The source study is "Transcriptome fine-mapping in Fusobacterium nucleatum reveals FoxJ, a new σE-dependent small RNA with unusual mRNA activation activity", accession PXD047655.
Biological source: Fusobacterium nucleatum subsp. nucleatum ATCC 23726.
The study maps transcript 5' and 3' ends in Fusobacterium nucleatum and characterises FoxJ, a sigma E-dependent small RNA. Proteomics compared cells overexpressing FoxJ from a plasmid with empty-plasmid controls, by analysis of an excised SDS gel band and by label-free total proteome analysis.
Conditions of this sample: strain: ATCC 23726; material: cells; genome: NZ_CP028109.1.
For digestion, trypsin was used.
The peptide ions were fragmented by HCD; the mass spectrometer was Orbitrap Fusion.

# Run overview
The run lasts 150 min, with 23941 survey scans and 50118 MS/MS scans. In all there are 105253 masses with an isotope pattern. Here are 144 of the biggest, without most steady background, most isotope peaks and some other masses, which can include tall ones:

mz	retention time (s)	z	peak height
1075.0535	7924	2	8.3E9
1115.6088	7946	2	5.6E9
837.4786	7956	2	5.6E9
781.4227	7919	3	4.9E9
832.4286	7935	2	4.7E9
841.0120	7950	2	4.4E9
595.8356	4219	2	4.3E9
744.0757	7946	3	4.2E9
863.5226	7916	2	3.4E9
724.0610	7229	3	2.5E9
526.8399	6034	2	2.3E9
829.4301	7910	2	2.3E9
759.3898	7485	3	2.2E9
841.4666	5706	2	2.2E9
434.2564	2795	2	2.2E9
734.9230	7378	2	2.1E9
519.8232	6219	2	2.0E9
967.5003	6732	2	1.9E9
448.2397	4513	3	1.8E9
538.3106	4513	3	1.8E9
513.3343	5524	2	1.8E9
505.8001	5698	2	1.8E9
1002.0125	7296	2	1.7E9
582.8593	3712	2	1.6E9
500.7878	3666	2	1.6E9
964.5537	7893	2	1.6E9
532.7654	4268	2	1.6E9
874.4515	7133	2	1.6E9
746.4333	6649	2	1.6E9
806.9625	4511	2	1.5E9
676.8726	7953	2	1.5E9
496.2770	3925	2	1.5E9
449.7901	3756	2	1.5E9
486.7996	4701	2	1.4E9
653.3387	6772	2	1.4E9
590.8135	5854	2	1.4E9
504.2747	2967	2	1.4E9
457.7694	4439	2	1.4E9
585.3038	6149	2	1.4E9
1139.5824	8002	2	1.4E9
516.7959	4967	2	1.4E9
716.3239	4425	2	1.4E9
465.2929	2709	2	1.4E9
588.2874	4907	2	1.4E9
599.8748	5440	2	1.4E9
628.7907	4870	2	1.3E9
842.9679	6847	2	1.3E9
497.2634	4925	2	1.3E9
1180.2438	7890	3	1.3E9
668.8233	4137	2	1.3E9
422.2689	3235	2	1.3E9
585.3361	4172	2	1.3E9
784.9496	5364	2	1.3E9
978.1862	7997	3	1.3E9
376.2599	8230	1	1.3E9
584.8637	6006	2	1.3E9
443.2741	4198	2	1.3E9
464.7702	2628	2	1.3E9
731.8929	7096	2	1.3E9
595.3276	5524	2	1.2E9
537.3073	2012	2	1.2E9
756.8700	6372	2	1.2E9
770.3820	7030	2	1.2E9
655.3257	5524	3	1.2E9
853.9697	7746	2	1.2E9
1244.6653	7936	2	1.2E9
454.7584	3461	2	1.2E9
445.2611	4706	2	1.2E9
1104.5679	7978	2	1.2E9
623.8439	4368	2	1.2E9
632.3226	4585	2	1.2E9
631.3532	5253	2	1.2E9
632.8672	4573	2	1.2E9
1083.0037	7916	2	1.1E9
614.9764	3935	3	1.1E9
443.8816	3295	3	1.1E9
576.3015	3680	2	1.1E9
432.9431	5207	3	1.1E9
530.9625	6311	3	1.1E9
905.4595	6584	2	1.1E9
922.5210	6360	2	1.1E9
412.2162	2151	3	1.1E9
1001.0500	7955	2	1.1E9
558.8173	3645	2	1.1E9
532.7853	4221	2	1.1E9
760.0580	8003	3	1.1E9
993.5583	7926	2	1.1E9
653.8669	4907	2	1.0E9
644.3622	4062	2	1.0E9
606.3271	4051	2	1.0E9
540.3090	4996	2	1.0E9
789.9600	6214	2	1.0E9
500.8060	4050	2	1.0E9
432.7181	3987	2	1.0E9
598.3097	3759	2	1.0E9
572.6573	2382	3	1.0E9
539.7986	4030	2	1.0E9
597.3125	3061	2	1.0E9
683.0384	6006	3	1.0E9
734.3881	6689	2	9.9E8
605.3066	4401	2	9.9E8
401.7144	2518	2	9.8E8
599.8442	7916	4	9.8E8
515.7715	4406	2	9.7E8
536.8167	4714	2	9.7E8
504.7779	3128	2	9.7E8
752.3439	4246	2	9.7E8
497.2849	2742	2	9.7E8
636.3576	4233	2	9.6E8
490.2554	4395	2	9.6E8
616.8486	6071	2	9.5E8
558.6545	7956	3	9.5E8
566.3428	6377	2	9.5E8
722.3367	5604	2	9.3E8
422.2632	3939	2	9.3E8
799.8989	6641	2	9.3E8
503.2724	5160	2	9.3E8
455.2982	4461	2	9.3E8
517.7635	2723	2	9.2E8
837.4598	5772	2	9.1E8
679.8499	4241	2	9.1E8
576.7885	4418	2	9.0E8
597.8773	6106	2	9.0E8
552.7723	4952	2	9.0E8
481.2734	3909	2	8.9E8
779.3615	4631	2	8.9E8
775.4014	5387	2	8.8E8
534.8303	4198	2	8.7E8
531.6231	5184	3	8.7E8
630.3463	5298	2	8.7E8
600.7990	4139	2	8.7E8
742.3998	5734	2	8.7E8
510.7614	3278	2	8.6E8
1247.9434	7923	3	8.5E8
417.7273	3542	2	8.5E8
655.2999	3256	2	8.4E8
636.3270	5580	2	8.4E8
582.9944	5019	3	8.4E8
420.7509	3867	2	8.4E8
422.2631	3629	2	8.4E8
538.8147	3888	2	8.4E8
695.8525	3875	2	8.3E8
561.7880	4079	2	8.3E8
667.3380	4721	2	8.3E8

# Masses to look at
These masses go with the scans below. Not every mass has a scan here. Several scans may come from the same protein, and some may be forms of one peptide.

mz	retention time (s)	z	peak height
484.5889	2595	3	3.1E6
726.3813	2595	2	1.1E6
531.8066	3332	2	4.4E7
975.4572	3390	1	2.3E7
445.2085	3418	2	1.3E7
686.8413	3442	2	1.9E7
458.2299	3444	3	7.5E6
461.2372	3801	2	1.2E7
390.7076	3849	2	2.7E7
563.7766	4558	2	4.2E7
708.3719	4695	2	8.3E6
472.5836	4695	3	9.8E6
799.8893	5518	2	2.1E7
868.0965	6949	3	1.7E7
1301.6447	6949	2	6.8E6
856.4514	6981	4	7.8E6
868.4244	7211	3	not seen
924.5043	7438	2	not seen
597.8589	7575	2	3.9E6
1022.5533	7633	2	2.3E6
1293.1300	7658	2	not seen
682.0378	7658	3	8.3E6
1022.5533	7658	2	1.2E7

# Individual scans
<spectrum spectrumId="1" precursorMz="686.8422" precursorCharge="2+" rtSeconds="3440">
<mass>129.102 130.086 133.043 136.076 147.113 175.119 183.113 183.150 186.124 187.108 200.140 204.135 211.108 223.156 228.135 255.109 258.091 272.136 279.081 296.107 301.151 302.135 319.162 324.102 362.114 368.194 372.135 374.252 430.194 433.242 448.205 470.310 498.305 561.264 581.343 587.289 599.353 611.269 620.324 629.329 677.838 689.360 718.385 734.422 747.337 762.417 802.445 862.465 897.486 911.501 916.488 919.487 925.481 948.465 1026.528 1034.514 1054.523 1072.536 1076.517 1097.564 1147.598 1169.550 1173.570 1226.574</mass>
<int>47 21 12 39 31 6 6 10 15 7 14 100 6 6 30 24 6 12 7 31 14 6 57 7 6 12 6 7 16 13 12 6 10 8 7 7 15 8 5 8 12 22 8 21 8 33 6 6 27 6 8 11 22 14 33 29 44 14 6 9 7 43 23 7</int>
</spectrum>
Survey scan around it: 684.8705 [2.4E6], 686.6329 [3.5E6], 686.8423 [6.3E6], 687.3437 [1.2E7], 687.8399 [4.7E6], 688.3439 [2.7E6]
Putative peptide: DRIITYYEN[+0.9840]GK (high)
Protein: MORN repeat protein (HMPREF0397_1313, D5RDM8)
Peak annotations:
129.102: y1-H2O
130.086: y1-NH3
136.076: immonium Y
147.113: y1
186.124: y2-H2O
187.108: y2-NH3
204.135: y2
255.109: b2-NH3
272.136: b2
301.151: y3-H2O
302.135: y3-NH3
319.162: y3
368.194: b3-NH3
430.194: y4-H2O
448.205: y4
470.310: a4
498.305: b4
581.343: b5-H2O
599.353: b5
611.269: y5
620.324: y10-H2O 2+
629.329: y10 2+
677.838: parent-H2O 2+
734.422: a6
762.417: b6
897.486: a7
925.481: b7
1026.528: a8
1054.523: b8
1169.550: b9
1226.574: b10

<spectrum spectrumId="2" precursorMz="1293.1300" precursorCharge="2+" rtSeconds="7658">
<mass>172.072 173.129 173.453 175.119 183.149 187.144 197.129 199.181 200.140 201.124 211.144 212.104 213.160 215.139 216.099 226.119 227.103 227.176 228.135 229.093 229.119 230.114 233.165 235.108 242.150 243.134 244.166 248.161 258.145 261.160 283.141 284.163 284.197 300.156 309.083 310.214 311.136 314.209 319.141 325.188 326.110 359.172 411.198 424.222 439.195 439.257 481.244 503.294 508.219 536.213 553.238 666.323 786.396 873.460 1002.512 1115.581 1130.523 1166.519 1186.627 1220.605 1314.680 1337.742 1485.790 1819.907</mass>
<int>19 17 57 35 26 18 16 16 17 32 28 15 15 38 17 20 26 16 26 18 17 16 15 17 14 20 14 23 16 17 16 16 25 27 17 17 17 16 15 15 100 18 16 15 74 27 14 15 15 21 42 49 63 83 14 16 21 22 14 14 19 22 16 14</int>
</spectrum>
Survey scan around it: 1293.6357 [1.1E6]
Putative peptide: NNN[-17.0265]LNLVGIFSHLSDSDGNTIETK (very low)
Protein: Alanine racemase (alr, Q8RGA2), if the peptide is right
Peak annotations:
229.093: b2
248.161: y2
309.083: b3-NH3
326.110: b3
411.198: a4
439.195: b4
536.213: b5-NH3
553.238: b5
666.323: b6
1166.519: y11

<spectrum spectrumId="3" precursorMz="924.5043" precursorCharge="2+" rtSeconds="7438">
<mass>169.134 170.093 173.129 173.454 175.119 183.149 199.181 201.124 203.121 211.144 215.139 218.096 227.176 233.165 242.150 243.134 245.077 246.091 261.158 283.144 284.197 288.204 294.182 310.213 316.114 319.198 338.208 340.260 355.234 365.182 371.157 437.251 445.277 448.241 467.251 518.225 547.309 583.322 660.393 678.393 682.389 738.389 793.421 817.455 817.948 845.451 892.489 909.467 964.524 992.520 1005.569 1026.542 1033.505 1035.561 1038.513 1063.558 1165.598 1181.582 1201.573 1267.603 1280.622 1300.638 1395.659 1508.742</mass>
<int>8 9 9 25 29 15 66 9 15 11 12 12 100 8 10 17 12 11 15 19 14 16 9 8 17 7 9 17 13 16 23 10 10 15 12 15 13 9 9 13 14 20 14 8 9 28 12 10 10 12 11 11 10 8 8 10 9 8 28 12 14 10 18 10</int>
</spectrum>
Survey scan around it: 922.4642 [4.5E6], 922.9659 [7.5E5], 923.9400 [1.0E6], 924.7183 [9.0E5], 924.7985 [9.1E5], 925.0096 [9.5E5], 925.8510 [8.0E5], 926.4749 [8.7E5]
Putative peptide: ILILGASFEDELVEATK (high)
Protein: Alanine racemase (alr, Q8RGA2)
Peak annotations:
199.181: a2
227.176: b2
242.150: int LGA
284.197: int ILG
319.198: y3
340.260: b3
355.234: int ILGA
448.241: y4
547.309: y5
660.393: y6
1033.505: y9
1267.603: y11
1395.659: y13
1508.742: y14
Another precursor seems to contribute: MVDEAVYELETYLDR/2 at m/z 923.43, with y1 175.119, y7 909.467, y8 1038.513, y9 1201.573, y10 1300.638

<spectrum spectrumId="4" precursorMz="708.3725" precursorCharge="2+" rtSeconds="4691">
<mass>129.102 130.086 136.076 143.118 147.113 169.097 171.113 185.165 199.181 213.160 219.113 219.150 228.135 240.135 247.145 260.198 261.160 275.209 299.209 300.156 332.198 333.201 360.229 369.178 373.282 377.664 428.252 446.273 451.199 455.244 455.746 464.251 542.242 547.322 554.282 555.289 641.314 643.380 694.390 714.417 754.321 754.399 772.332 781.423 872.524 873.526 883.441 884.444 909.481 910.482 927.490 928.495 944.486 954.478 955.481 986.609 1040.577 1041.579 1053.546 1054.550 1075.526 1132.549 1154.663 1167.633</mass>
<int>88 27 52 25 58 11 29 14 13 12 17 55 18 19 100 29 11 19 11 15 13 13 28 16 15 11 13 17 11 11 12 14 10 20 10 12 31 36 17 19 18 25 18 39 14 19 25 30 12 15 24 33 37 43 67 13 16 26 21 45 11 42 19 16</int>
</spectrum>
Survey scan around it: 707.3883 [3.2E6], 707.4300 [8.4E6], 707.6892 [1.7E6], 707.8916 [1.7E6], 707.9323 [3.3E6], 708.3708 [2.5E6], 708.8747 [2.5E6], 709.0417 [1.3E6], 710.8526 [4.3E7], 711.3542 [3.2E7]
Putative peptide: LGIGMYSFTGNKK (high)
Protein: Alanine racemase (alr, Q8RGA2)
Peak annotations:
129.102: y1-H2O
130.086: y1-NH3
136.076: immonium Y
143.118: a2
147.113: y1
171.113: b2
228.135: int GIG
275.209: y2
446.273: y4
547.322: y5
694.390: y6
781.423: y7
944.486: y8
1075.526: y9
1132.549: y10
Another precursor seems to contribute: VFIVAEISANHGR/2 at m/z 706.89, with b2 247.145, b3 360.229, y5 554.282, y6 641.314, y7 754.399, y8 883.441, y9 954.478, y10 1053.546

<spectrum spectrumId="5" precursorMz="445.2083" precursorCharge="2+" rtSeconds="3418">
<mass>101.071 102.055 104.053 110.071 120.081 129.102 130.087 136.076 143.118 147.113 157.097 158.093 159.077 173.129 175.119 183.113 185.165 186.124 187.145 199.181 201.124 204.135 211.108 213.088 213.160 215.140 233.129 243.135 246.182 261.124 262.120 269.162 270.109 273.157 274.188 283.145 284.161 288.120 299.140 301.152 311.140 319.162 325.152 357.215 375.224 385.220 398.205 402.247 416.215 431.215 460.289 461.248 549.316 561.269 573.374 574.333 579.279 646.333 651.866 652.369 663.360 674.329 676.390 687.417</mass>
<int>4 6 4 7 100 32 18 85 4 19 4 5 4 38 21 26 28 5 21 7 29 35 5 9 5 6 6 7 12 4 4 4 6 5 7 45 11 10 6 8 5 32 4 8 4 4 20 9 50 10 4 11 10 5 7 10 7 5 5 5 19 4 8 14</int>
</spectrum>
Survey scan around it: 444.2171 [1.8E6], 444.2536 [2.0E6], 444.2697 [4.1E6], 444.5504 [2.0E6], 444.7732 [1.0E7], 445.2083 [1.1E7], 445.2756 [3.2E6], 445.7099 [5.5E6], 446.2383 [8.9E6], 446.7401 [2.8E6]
Putative peptide: FYYPN[+0.9840]GK (high)
Protein: MORN repeat protein (HMPREF0397_1313, D5RDM8)
Peak annotations:
120.081: immonium F
129.102: y1-H2O
130.087: y1-NH3
136.076: immonium Y
147.113: y1
186.124: y2-H2O
204.135: y2
213.088: int PN[+0.9840]
233.129: int YP-CO
261.124: int YP
270.109: int PN[+0.9840]G
283.145: a2
301.152: y3-H2O
311.140: b2
319.162: y3
398.205: y4-H2O
416.215: y4
579.279: y5

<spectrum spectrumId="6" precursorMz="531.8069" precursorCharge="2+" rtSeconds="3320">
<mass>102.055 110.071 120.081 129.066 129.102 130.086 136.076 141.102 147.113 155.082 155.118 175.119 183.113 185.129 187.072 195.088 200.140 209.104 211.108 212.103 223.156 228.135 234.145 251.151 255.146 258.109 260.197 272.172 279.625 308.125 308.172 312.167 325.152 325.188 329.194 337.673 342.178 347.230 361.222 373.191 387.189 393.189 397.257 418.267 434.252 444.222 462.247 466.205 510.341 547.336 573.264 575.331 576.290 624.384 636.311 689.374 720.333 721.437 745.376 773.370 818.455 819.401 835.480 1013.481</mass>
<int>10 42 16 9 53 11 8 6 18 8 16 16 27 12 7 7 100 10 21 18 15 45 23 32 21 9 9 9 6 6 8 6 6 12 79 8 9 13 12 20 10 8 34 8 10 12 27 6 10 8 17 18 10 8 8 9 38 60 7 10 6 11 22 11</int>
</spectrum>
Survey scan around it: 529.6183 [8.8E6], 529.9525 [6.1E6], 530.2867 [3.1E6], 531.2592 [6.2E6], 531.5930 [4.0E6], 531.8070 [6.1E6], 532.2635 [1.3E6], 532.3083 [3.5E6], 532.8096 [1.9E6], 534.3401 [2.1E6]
Putative peptide: NLNPNIHLK (high)
Protein: Alanine racemase (alr, Q8RGA2)
Peak annotations:
110.071: immonium H
129.102: y1-H2O
130.086: y1-NH3
147.113: y1
200.140: a2
211.108: b2-NH3
228.135: b2
260.197: y2
325.152: b3-NH3
325.188: int LNP
342.178: b3
361.222: y6 2+
397.257: y3
462.247: int PNIH
510.341: y4
575.331: int PNIHL
624.384: y5
721.437: y6
818.455: y7-NH3
835.480: y7
Another precursor seems to contribute: AGEAHLGHVFEDGPR/3 at m/z 531.26, with b2 129.066, y1 175.119, b3 258.109, y2 272.172, y3 329.194, y4 444.222, b5 466.205, y5 573.264, b7 636.311, y6 720.333, b8 773.370, y7 819.401, y9 1013.481

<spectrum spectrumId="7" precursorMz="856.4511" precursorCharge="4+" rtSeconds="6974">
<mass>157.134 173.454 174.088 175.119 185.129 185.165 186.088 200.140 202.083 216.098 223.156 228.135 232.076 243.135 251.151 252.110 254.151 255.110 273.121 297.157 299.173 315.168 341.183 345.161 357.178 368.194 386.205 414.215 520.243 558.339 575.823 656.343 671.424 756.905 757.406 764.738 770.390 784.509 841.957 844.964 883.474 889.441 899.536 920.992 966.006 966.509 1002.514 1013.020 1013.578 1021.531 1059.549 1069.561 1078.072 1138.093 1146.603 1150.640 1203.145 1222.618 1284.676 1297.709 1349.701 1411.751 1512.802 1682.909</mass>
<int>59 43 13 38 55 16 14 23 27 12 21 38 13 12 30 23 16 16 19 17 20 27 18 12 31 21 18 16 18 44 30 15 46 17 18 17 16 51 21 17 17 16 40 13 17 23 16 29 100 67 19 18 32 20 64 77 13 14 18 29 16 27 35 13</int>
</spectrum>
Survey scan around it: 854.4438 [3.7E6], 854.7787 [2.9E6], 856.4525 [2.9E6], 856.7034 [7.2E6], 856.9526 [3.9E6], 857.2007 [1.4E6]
Putative peptide: IANSLNLEYIHISNSAGITNFHNDILGNLVR (high)
Protein: a variant or close relative of Alanine racemase (alr, Q8RGA2)
Peak annotations:
157.134: a2
174.088: int NS-CO
175.119: y1
185.129: b2
186.088: int AN
200.140: int LN-CO
202.083: int NS
216.098: int TN
223.156: int IH-CO
228.135: int LN
243.135: int LE
251.151: int IH
252.110: int HN
255.110: int ANS-H2O
273.121: int ANS
297.157: int NSL-H2O
299.173: b3
315.168: int NSL
357.178: int NLE
368.194: b4-H2O
386.205: b4
414.215: int YIH
520.243: int NLEY
558.339: y5
575.823: y10 2+
671.424: y6
756.905: y13 2+
757.406: y13 2+ isotope
764.738: y21 3+
784.509: y7
841.957: y15 2+
899.536: y8
920.992: y17 2+
1013.020: y19-NH3 2+
1013.578: y9
1021.531: y19 2+
1069.561: y20-NH3 2+
1078.072: y20 2+
1138.093: y21-NH3 2+
1146.603: y21 2+
1150.640: y10
1203.145: y22 2+
1284.676: y23 2+
1297.709: y11
1411.751: y12
1512.802: y13
1682.909: y15

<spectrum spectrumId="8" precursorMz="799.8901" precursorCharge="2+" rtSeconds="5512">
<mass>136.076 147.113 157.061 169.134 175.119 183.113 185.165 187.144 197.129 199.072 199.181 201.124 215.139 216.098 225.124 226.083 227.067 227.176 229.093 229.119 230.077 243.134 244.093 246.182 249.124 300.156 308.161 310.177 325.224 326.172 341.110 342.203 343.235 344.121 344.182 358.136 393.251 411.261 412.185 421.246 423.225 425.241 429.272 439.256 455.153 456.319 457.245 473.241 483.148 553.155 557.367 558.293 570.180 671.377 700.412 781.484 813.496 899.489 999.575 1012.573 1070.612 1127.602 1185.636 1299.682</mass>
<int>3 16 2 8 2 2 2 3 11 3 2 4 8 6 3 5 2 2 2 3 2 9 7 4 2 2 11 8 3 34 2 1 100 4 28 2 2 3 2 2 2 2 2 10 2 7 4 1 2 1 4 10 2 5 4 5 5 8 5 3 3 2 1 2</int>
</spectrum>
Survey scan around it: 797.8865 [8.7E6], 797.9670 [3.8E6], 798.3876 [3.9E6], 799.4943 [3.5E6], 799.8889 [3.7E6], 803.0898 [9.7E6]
Putative peptide: NENNDIVEITFYK (high)
Protein: MORN repeat protein (HMPREF0397_1313, D5RDM8)
Peak annotations:
136.076: immonium Y
147.113: y1
216.098: a2
226.083: b2-H2O
227.067: b2-NH3
244.093: b2
310.177: y2
326.172: int EIT-H2O
341.110: b3-NH3
342.203: int IVE
344.121: int NND
344.182: int EIT
358.136: b3
412.185: int TFY
455.153: b4-NH3
457.245: y3
558.293: y4
570.180: b5-NH3
671.377: y5
899.489: y7
1012.573: y8
1127.602: y9

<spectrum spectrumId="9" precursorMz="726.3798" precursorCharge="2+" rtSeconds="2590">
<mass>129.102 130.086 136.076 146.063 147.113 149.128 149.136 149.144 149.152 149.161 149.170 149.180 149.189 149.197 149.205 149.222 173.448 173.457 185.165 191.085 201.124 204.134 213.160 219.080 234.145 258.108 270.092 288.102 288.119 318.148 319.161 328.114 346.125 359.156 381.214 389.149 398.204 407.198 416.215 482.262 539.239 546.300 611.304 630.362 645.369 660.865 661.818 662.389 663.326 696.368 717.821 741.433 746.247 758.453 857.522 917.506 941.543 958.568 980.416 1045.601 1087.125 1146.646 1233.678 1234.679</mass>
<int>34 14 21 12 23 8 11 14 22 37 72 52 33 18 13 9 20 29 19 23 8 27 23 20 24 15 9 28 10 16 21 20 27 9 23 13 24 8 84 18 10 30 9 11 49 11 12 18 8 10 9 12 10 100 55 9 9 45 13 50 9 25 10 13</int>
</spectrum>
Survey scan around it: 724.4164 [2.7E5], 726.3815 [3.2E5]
Putative peptide: MSSTSTVIVNREK (high)
Protein: MORN repeat protein (HMPREF0397_1313, D5RDM8)
Peak annotations:
129.102: y1-H2O
130.086: y1-NH3
147.113: y1
191.085: a2
219.080: b2
288.102: b3-H2O
389.149: b4-H2O
546.300: y4
645.369: y5
660.865: y12 2+
741.433: y6-NH3
758.453: y6
857.522: y7
941.543: y8-NH3
958.568: y8
1045.601: y9
1146.646: y10
1233.678: y11
1234.679: y11 isotope

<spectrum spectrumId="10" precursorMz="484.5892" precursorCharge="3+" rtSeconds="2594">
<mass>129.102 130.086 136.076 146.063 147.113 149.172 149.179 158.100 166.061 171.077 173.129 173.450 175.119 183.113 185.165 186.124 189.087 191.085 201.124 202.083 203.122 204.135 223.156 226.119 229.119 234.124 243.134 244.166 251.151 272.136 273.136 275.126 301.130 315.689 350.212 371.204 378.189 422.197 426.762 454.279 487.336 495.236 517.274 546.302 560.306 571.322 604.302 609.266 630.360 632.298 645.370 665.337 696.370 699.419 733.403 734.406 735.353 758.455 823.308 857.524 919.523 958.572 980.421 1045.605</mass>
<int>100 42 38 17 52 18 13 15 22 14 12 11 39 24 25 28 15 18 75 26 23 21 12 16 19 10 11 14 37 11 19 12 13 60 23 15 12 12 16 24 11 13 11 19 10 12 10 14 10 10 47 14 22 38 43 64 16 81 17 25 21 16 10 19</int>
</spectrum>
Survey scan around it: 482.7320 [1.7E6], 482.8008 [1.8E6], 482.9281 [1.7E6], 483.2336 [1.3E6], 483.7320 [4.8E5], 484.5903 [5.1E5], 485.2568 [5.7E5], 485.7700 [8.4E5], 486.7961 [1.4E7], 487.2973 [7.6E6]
Same neutral mass as scan 9, at another charge and at about the same time. Recurring here: scan 9's y1, y4, y5, y6, y7, y8 and y9.
Putative peptide: MSSTSTVIVNREK (high)
Protein: MORN repeat protein (HMPREF0397_1313, D5RDM8)
Peak annotations:
129.102: y1-H2O
130.086: y1-NH3
147.113: y1
191.085: a2
546.302: y4
645.370: y5
758.455: y6
857.524: y7
958.572: y8
1045.605: y9

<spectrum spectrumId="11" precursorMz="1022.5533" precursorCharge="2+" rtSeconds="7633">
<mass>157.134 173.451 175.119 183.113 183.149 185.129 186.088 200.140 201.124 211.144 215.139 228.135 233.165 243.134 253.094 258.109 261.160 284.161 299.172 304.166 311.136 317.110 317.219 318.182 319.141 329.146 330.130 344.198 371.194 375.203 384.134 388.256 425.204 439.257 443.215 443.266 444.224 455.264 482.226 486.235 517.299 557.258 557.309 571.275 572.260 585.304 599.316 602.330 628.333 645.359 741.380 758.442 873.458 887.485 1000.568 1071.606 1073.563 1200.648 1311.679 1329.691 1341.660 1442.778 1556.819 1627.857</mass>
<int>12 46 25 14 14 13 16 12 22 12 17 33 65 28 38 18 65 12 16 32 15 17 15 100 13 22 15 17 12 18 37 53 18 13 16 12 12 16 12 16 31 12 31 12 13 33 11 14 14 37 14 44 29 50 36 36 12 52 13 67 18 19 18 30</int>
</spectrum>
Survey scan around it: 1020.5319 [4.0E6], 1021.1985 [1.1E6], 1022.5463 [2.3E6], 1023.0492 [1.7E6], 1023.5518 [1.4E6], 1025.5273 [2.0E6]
Putative peptide: LFGVANLEEAIELQEAGIK (high)
Protein: Alanine racemase (alr, Q8RGA2)
Peak annotations:
157.134: int AI-CO
185.129: int AI
186.088: int AN
200.140: int NL-CO
215.139: int LE-CO
228.135: int NL
233.165: a2
243.134: int LE
258.109: int QE
261.160: b2
299.172: int ANL
304.166: int FGV
311.136: int QEA-H2O
317.219: y3
318.182: b3
329.146: int QEA
330.130: int EEA
371.194: int ELQ
375.203: int FGVA
388.256: y4
443.215: int LEEA
517.299: y5
585.304: b6-NH3
602.330: b6
628.333: y6-NH3
645.359: y6
758.442: y7
887.485: y8
1000.568: y9
1071.606: y10
1200.648: y11
1311.679: y12-H2O
1329.691: y12
1442.778: y13
1556.819: y14
1627.857: y15

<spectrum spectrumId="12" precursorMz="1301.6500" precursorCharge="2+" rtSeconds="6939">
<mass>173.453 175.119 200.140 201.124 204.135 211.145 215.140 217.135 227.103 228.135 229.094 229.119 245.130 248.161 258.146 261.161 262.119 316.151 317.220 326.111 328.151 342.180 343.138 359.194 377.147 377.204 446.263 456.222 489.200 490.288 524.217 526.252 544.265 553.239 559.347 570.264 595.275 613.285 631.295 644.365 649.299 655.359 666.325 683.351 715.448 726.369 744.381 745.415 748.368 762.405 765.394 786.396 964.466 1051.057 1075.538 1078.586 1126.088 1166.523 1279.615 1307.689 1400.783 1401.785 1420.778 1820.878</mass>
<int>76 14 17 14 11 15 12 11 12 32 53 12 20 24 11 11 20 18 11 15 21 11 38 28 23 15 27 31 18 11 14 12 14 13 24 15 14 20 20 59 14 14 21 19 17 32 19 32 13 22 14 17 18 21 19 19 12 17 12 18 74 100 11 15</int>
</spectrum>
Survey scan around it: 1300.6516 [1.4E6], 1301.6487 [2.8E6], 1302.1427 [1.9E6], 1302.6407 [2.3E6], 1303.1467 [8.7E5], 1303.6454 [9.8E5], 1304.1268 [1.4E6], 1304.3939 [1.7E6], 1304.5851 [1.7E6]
Putative peptide: NNNLNLVGIFSHLSDSDGNTIETK (fairly high)
Protein: Alanine racemase (alr, Q8RGA2)
Peak annotations:
229.094: b2
248.161: y2
316.151: int LSD
326.111: b3-NH3
342.180: int NNL
343.138: b3
359.194: y3-H2O
377.204: y3
456.222: b4
490.288: y4
553.239: b5-NH3
570.264: b5
631.295: y12-H2O 2+
655.359: a6
666.325: b6-NH3
683.351: b6
762.405: y7
765.394: b7-NH3
964.466: y9
1166.523: y11
1279.615: y12
1820.878: y17

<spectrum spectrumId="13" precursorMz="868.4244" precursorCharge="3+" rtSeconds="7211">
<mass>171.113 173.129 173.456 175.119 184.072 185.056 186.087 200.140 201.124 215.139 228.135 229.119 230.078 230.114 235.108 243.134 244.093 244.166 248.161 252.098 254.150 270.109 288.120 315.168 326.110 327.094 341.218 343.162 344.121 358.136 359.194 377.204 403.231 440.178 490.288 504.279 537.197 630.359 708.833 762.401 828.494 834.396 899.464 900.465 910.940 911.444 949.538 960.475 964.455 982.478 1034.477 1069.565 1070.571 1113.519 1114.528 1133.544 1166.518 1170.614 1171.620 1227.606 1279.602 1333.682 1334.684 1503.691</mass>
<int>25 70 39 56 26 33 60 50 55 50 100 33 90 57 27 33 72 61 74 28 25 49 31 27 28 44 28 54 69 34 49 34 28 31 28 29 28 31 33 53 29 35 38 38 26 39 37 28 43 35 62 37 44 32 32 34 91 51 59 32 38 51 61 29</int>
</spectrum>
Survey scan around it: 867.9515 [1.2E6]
Compared with scan 12, this peptide measures about 0.97 Da heavier. The peaks in common include scan 12's y2, y3, y4, y7, y9, y11 and y12.
Putative peptide: NN[+0.9840]NLNLVGIFSHLSDSDGNTIETK (medium); or N[+0.9840]NNLNLVGIFSHLSDSDGNTIETK (very low)
The fragments leave the site open.
Protein: Alanine racemase (alr, Q8RGA2)
Peak annotations for the leading candidate:
230.078: b2
248.161: y2
326.110: b3-H2O
327.094: b3-NH3
341.218: int LNL
343.162: int N[+0.9840]NL
344.121: b3
359.194: y3-H2O
377.204: y3
440.178: b4-NH3
490.288: y4
708.833: y13 2+
762.401: y7
910.940: y17 2+
911.444: y17 2+ isotope
960.475: y18 2+
964.455: y9
1166.518: y11
1279.602: y12
1503.691: y14

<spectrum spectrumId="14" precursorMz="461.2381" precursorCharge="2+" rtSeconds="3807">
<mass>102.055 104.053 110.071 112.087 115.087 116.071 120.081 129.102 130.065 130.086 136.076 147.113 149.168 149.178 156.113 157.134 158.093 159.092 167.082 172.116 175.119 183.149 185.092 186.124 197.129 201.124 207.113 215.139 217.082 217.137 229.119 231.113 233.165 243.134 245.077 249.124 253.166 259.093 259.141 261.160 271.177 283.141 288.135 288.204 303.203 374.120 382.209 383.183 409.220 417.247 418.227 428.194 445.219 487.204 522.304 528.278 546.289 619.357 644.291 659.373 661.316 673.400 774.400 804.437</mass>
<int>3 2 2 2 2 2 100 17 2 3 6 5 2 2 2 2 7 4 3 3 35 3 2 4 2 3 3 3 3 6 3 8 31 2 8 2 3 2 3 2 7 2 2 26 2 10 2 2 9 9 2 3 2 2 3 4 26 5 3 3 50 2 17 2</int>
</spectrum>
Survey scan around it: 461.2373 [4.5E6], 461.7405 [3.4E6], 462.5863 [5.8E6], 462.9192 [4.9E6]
Putative peptide: FLDEEIR (high)
Protein: MORN repeat protein (HMPREF0397_1313, D5RDM8)
Peak annotations:
102.055: immonium E
112.087: immonium R-NH3
120.081: immonium F
158.093: y1-NH3
175.119: y1
201.124: int LD-CO
215.139: int EI-CO
217.082: int DE-CO
229.119: int LD
233.165: a2
243.134: int EI
245.077: int DE
259.093: int EE
261.160: b2
271.177: y2-NH3
288.204: y2
374.120: int DEE
417.247: y3
487.204: int LDEE
528.278: y4-H2O
546.289: y4
644.291: y5-NH3
661.316: y5
774.400: y6
Another precursor seems to contribute: EFDGKGQPISFR/3 at m/z 460.90, with y3 409.220, y4 522.304, y5 619.357, y7 804.437

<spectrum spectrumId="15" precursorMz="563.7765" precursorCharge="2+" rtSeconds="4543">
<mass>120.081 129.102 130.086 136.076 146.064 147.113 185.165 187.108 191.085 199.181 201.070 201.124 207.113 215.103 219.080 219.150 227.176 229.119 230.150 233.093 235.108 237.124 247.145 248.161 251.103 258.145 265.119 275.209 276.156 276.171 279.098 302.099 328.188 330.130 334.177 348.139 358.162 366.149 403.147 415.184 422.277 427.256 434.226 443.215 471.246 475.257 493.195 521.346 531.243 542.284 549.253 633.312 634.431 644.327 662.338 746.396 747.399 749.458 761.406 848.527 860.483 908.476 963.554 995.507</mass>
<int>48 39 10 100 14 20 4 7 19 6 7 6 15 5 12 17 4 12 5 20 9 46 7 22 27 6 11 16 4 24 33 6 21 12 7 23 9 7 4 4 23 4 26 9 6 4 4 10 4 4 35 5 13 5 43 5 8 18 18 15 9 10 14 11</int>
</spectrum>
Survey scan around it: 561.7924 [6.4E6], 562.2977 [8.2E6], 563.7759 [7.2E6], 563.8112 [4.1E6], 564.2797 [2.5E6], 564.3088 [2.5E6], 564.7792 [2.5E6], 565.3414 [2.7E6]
Putative peptide: MSFVLDGETK (high)
Protein: MORN repeat protein (HMPREF0397_1313, D5RDM8)
Peak annotations:
120.081: immonium F
129.102: y1-H2O
130.086: y1-NH3
147.113: y1
191.085: a2
201.070: b2-H2O
219.080: b2
230.150: y2-H2O
248.161: y2
302.099: int DGE
328.188: int VLD
334.177: int SFV
348.139: b3-H2O
366.149: b3
403.147: int DGET
415.184: int LDGE
434.226: y4
475.257: int FVLD
531.243: y5-H2O
549.253: y5
644.327: y6-H2O
662.338: y6
761.406: y7
908.476: y8
995.507: y9
Another precursor seems to contribute: YDVDLVFKK/2 at m/z 563.81, with y2 275.209, b2 279.098, y3 422.277, b4 493.195, y4 521.346, y5 634.431, y6 749.458, y7 848.527, y8 963.554

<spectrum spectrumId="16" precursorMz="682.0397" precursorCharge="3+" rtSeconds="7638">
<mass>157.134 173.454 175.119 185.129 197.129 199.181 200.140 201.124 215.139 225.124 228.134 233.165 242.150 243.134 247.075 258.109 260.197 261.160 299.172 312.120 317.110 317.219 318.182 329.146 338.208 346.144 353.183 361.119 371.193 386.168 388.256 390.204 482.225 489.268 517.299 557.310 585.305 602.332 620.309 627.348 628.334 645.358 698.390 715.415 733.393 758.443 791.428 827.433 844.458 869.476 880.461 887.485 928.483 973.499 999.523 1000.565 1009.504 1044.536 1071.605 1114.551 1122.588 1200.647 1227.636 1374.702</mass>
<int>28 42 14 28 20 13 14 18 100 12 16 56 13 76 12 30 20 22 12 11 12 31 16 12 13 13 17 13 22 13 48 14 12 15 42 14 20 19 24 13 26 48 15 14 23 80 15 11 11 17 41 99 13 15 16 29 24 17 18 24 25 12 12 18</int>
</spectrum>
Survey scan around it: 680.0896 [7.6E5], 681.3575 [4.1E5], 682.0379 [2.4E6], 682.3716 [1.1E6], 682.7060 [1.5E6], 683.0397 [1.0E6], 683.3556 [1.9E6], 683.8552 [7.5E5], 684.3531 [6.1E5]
Same neutral mass as scan 11, in a different charge state and at about the same time. Shared peaks include scan 11's y4, y5, y6, y7, y8, y9, y10 and y11.
Putative peptide: LFGVANLEEAIELQEAGIK (high)
Protein: Alanine racemase (alr, Q8RGA2)
Peak annotations:
157.134: int AI-CO
185.129: int AI
200.140: int NL-CO
215.139: int LE-CO
225.124: int LE-H2O
228.134: int NL
233.165: a2
242.150: int LQ
243.134: int LE
258.109: int QE
260.197: y2
261.160: b2
299.172: int ANL
317.219: y3
318.182: b3
329.146: int QEA
353.183: int ELQ-H2O
371.193: int ELQ
386.168: int QEAG
388.256: y4
517.299: y5
585.305: b6-NH3
602.332: b6
627.348: y6-H2O
628.334: y6-NH3
645.358: y6
698.390: b7-NH3
715.415: b7
758.443: y7
827.433: b8-NH3
844.458: b8
869.476: y8-H2O
887.485: y8
973.499: b9
1000.565: y9
1044.536: b10
1071.605: y10
1200.647: y11

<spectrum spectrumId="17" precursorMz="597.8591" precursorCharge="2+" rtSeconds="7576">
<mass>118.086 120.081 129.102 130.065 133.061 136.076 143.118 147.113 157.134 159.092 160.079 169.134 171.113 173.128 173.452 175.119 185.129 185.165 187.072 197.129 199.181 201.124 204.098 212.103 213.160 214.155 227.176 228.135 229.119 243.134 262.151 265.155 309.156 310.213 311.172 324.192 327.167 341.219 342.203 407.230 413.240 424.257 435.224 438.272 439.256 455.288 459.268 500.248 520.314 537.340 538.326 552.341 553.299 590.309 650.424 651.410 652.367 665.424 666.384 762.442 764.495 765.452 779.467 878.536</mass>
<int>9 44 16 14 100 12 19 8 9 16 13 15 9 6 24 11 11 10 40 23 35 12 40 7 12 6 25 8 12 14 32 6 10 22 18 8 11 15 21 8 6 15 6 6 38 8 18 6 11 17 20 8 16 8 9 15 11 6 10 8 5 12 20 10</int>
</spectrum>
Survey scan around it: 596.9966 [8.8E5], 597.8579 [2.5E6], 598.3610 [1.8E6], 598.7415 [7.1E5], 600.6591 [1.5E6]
Putative peptide: ILNPVLEVLAN (high)
Protein: MORN repeat protein (HMPREF0397_1313, D5RDM8)
Peak annotations:
133.061: y1
187.072: y2-NH3
199.181: a2
204.098: y2
227.176: b2
310.213: int PVL
311.172: int NPV
324.192: b3-NH3
341.219: b3
342.203: int VLE
413.240: int EVLA
424.257: int LNPV
438.272: b4
439.256: int PVLE
455.288: int LEVL
520.314: b5-NH3
537.340: b5
538.326: int PVLEV
650.424: b6
651.410: int PVLEVL
762.442: b7-NH3
779.467: b7
878.536: b8

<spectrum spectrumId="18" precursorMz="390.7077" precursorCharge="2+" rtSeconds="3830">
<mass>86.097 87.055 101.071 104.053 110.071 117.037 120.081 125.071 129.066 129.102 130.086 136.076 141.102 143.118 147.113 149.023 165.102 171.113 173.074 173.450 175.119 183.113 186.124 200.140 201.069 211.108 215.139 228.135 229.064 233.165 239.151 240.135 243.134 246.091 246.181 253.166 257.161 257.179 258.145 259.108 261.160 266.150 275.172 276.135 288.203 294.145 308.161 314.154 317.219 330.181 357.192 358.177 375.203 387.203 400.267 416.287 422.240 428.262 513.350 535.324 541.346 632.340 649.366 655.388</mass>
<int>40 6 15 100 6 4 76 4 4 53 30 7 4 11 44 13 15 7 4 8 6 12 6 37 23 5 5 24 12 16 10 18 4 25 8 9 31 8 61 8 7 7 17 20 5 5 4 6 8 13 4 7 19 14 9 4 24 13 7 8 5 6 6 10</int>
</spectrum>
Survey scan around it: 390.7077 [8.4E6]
Putative peptide: MNLFGAK (high)
Protein: MORN repeat protein (HMPREF0397_1313, D5RDM8)
Peak annotations:
86.097: immonium L/I
87.055: immonium N
101.071: int GA-CO
104.053: immonium M
120.081: immonium F
129.066: int GA
129.102: y1-H2O
130.086: y1-NH3
147.113: y1
200.140: y2-H2O
228.135: int NL
229.064: b2-NH3
233.165: int LF-CO
246.091: b2
257.161: y3-H2O
258.145: y3-NH3
261.160: int LF
275.172: y3
276.135: int FGA
375.203: int NLF
422.240: y4
535.324: y5
632.340: y6-NH3
649.366: y6

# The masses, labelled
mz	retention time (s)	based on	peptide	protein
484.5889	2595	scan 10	MSSTSTVIVNREK	MORN repeat protein (D5RDM8)
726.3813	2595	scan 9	MSSTSTVIVNREK	MORN repeat protein (D5RDM8)
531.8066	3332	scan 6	NLNPNIHLK	alr
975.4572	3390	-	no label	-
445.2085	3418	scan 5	FYYPN[+0.9840]GK	MORN repeat protein (D5RDM8)
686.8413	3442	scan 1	DRIITYYEN[+0.9840]GK	MORN repeat protein (D5RDM8)
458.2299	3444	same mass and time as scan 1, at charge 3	DRIITYYEN[+0.9840]GK	MORN repeat protein (D5RDM8)
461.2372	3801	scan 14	FLDEEIR	MORN repeat protein (D5RDM8)
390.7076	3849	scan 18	MNLFGAK	MORN repeat protein (D5RDM8)
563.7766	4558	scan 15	MSFVLDGETK	MORN repeat protein (D5RDM8)
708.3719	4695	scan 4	LGIGMYSFTGNKK	alr
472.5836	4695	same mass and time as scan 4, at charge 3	LGIGMYSFTGNKK	alr
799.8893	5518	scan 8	NENNDIVEITFYK	MORN repeat protein (D5RDM8)
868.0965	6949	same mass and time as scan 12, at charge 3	NNNLNLVGIFSHLSDSDGNTIETK	alr
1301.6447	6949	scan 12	NNNLNLVGIFSHLSDSDGNTIETK	alr
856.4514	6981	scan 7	IANSLNLEYIHISNSAGITNFHNDILGNLVR	a variant or close relative of alr
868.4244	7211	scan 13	NN[+0.9840]NLNLVGIFSHLSDSDGNTIETK (site uncertain)	alr
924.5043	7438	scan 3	ILILGASFEDELVEATK	alr
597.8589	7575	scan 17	ILNPVLEVLAN	MORN repeat protein (D5RDM8)
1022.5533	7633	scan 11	LFGVANLEEAIELQEAGIK	alr
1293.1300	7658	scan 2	NNN[-17.0265]LNLVGIFSHLSDSDGNTIETK (only a guess)	alr, if the peptide is right
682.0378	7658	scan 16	LFGVANLEEAIELQEAGIK	alr
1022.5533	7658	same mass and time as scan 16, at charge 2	LFGVANLEEAIELQEAGIK	alr

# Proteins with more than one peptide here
- Scans 1, 5, 8, 9, 10, 14, 15, 17 and 18: 8 peptides of MORN repeat protein (HMPREF0397_1313, D5RDM8). These scans cover residues 14-20, 72-84, 172-184, 191-200, 226-232, 251-261, 285-291 and 307-317 of its 317 residues.
- Scans 3, 4, 6, 7, 11, 12, 13 and 16: 6 peptides of Alanine racemase (alr, Q8RGA2) or of its close relatives. Scan 2 may belong here too.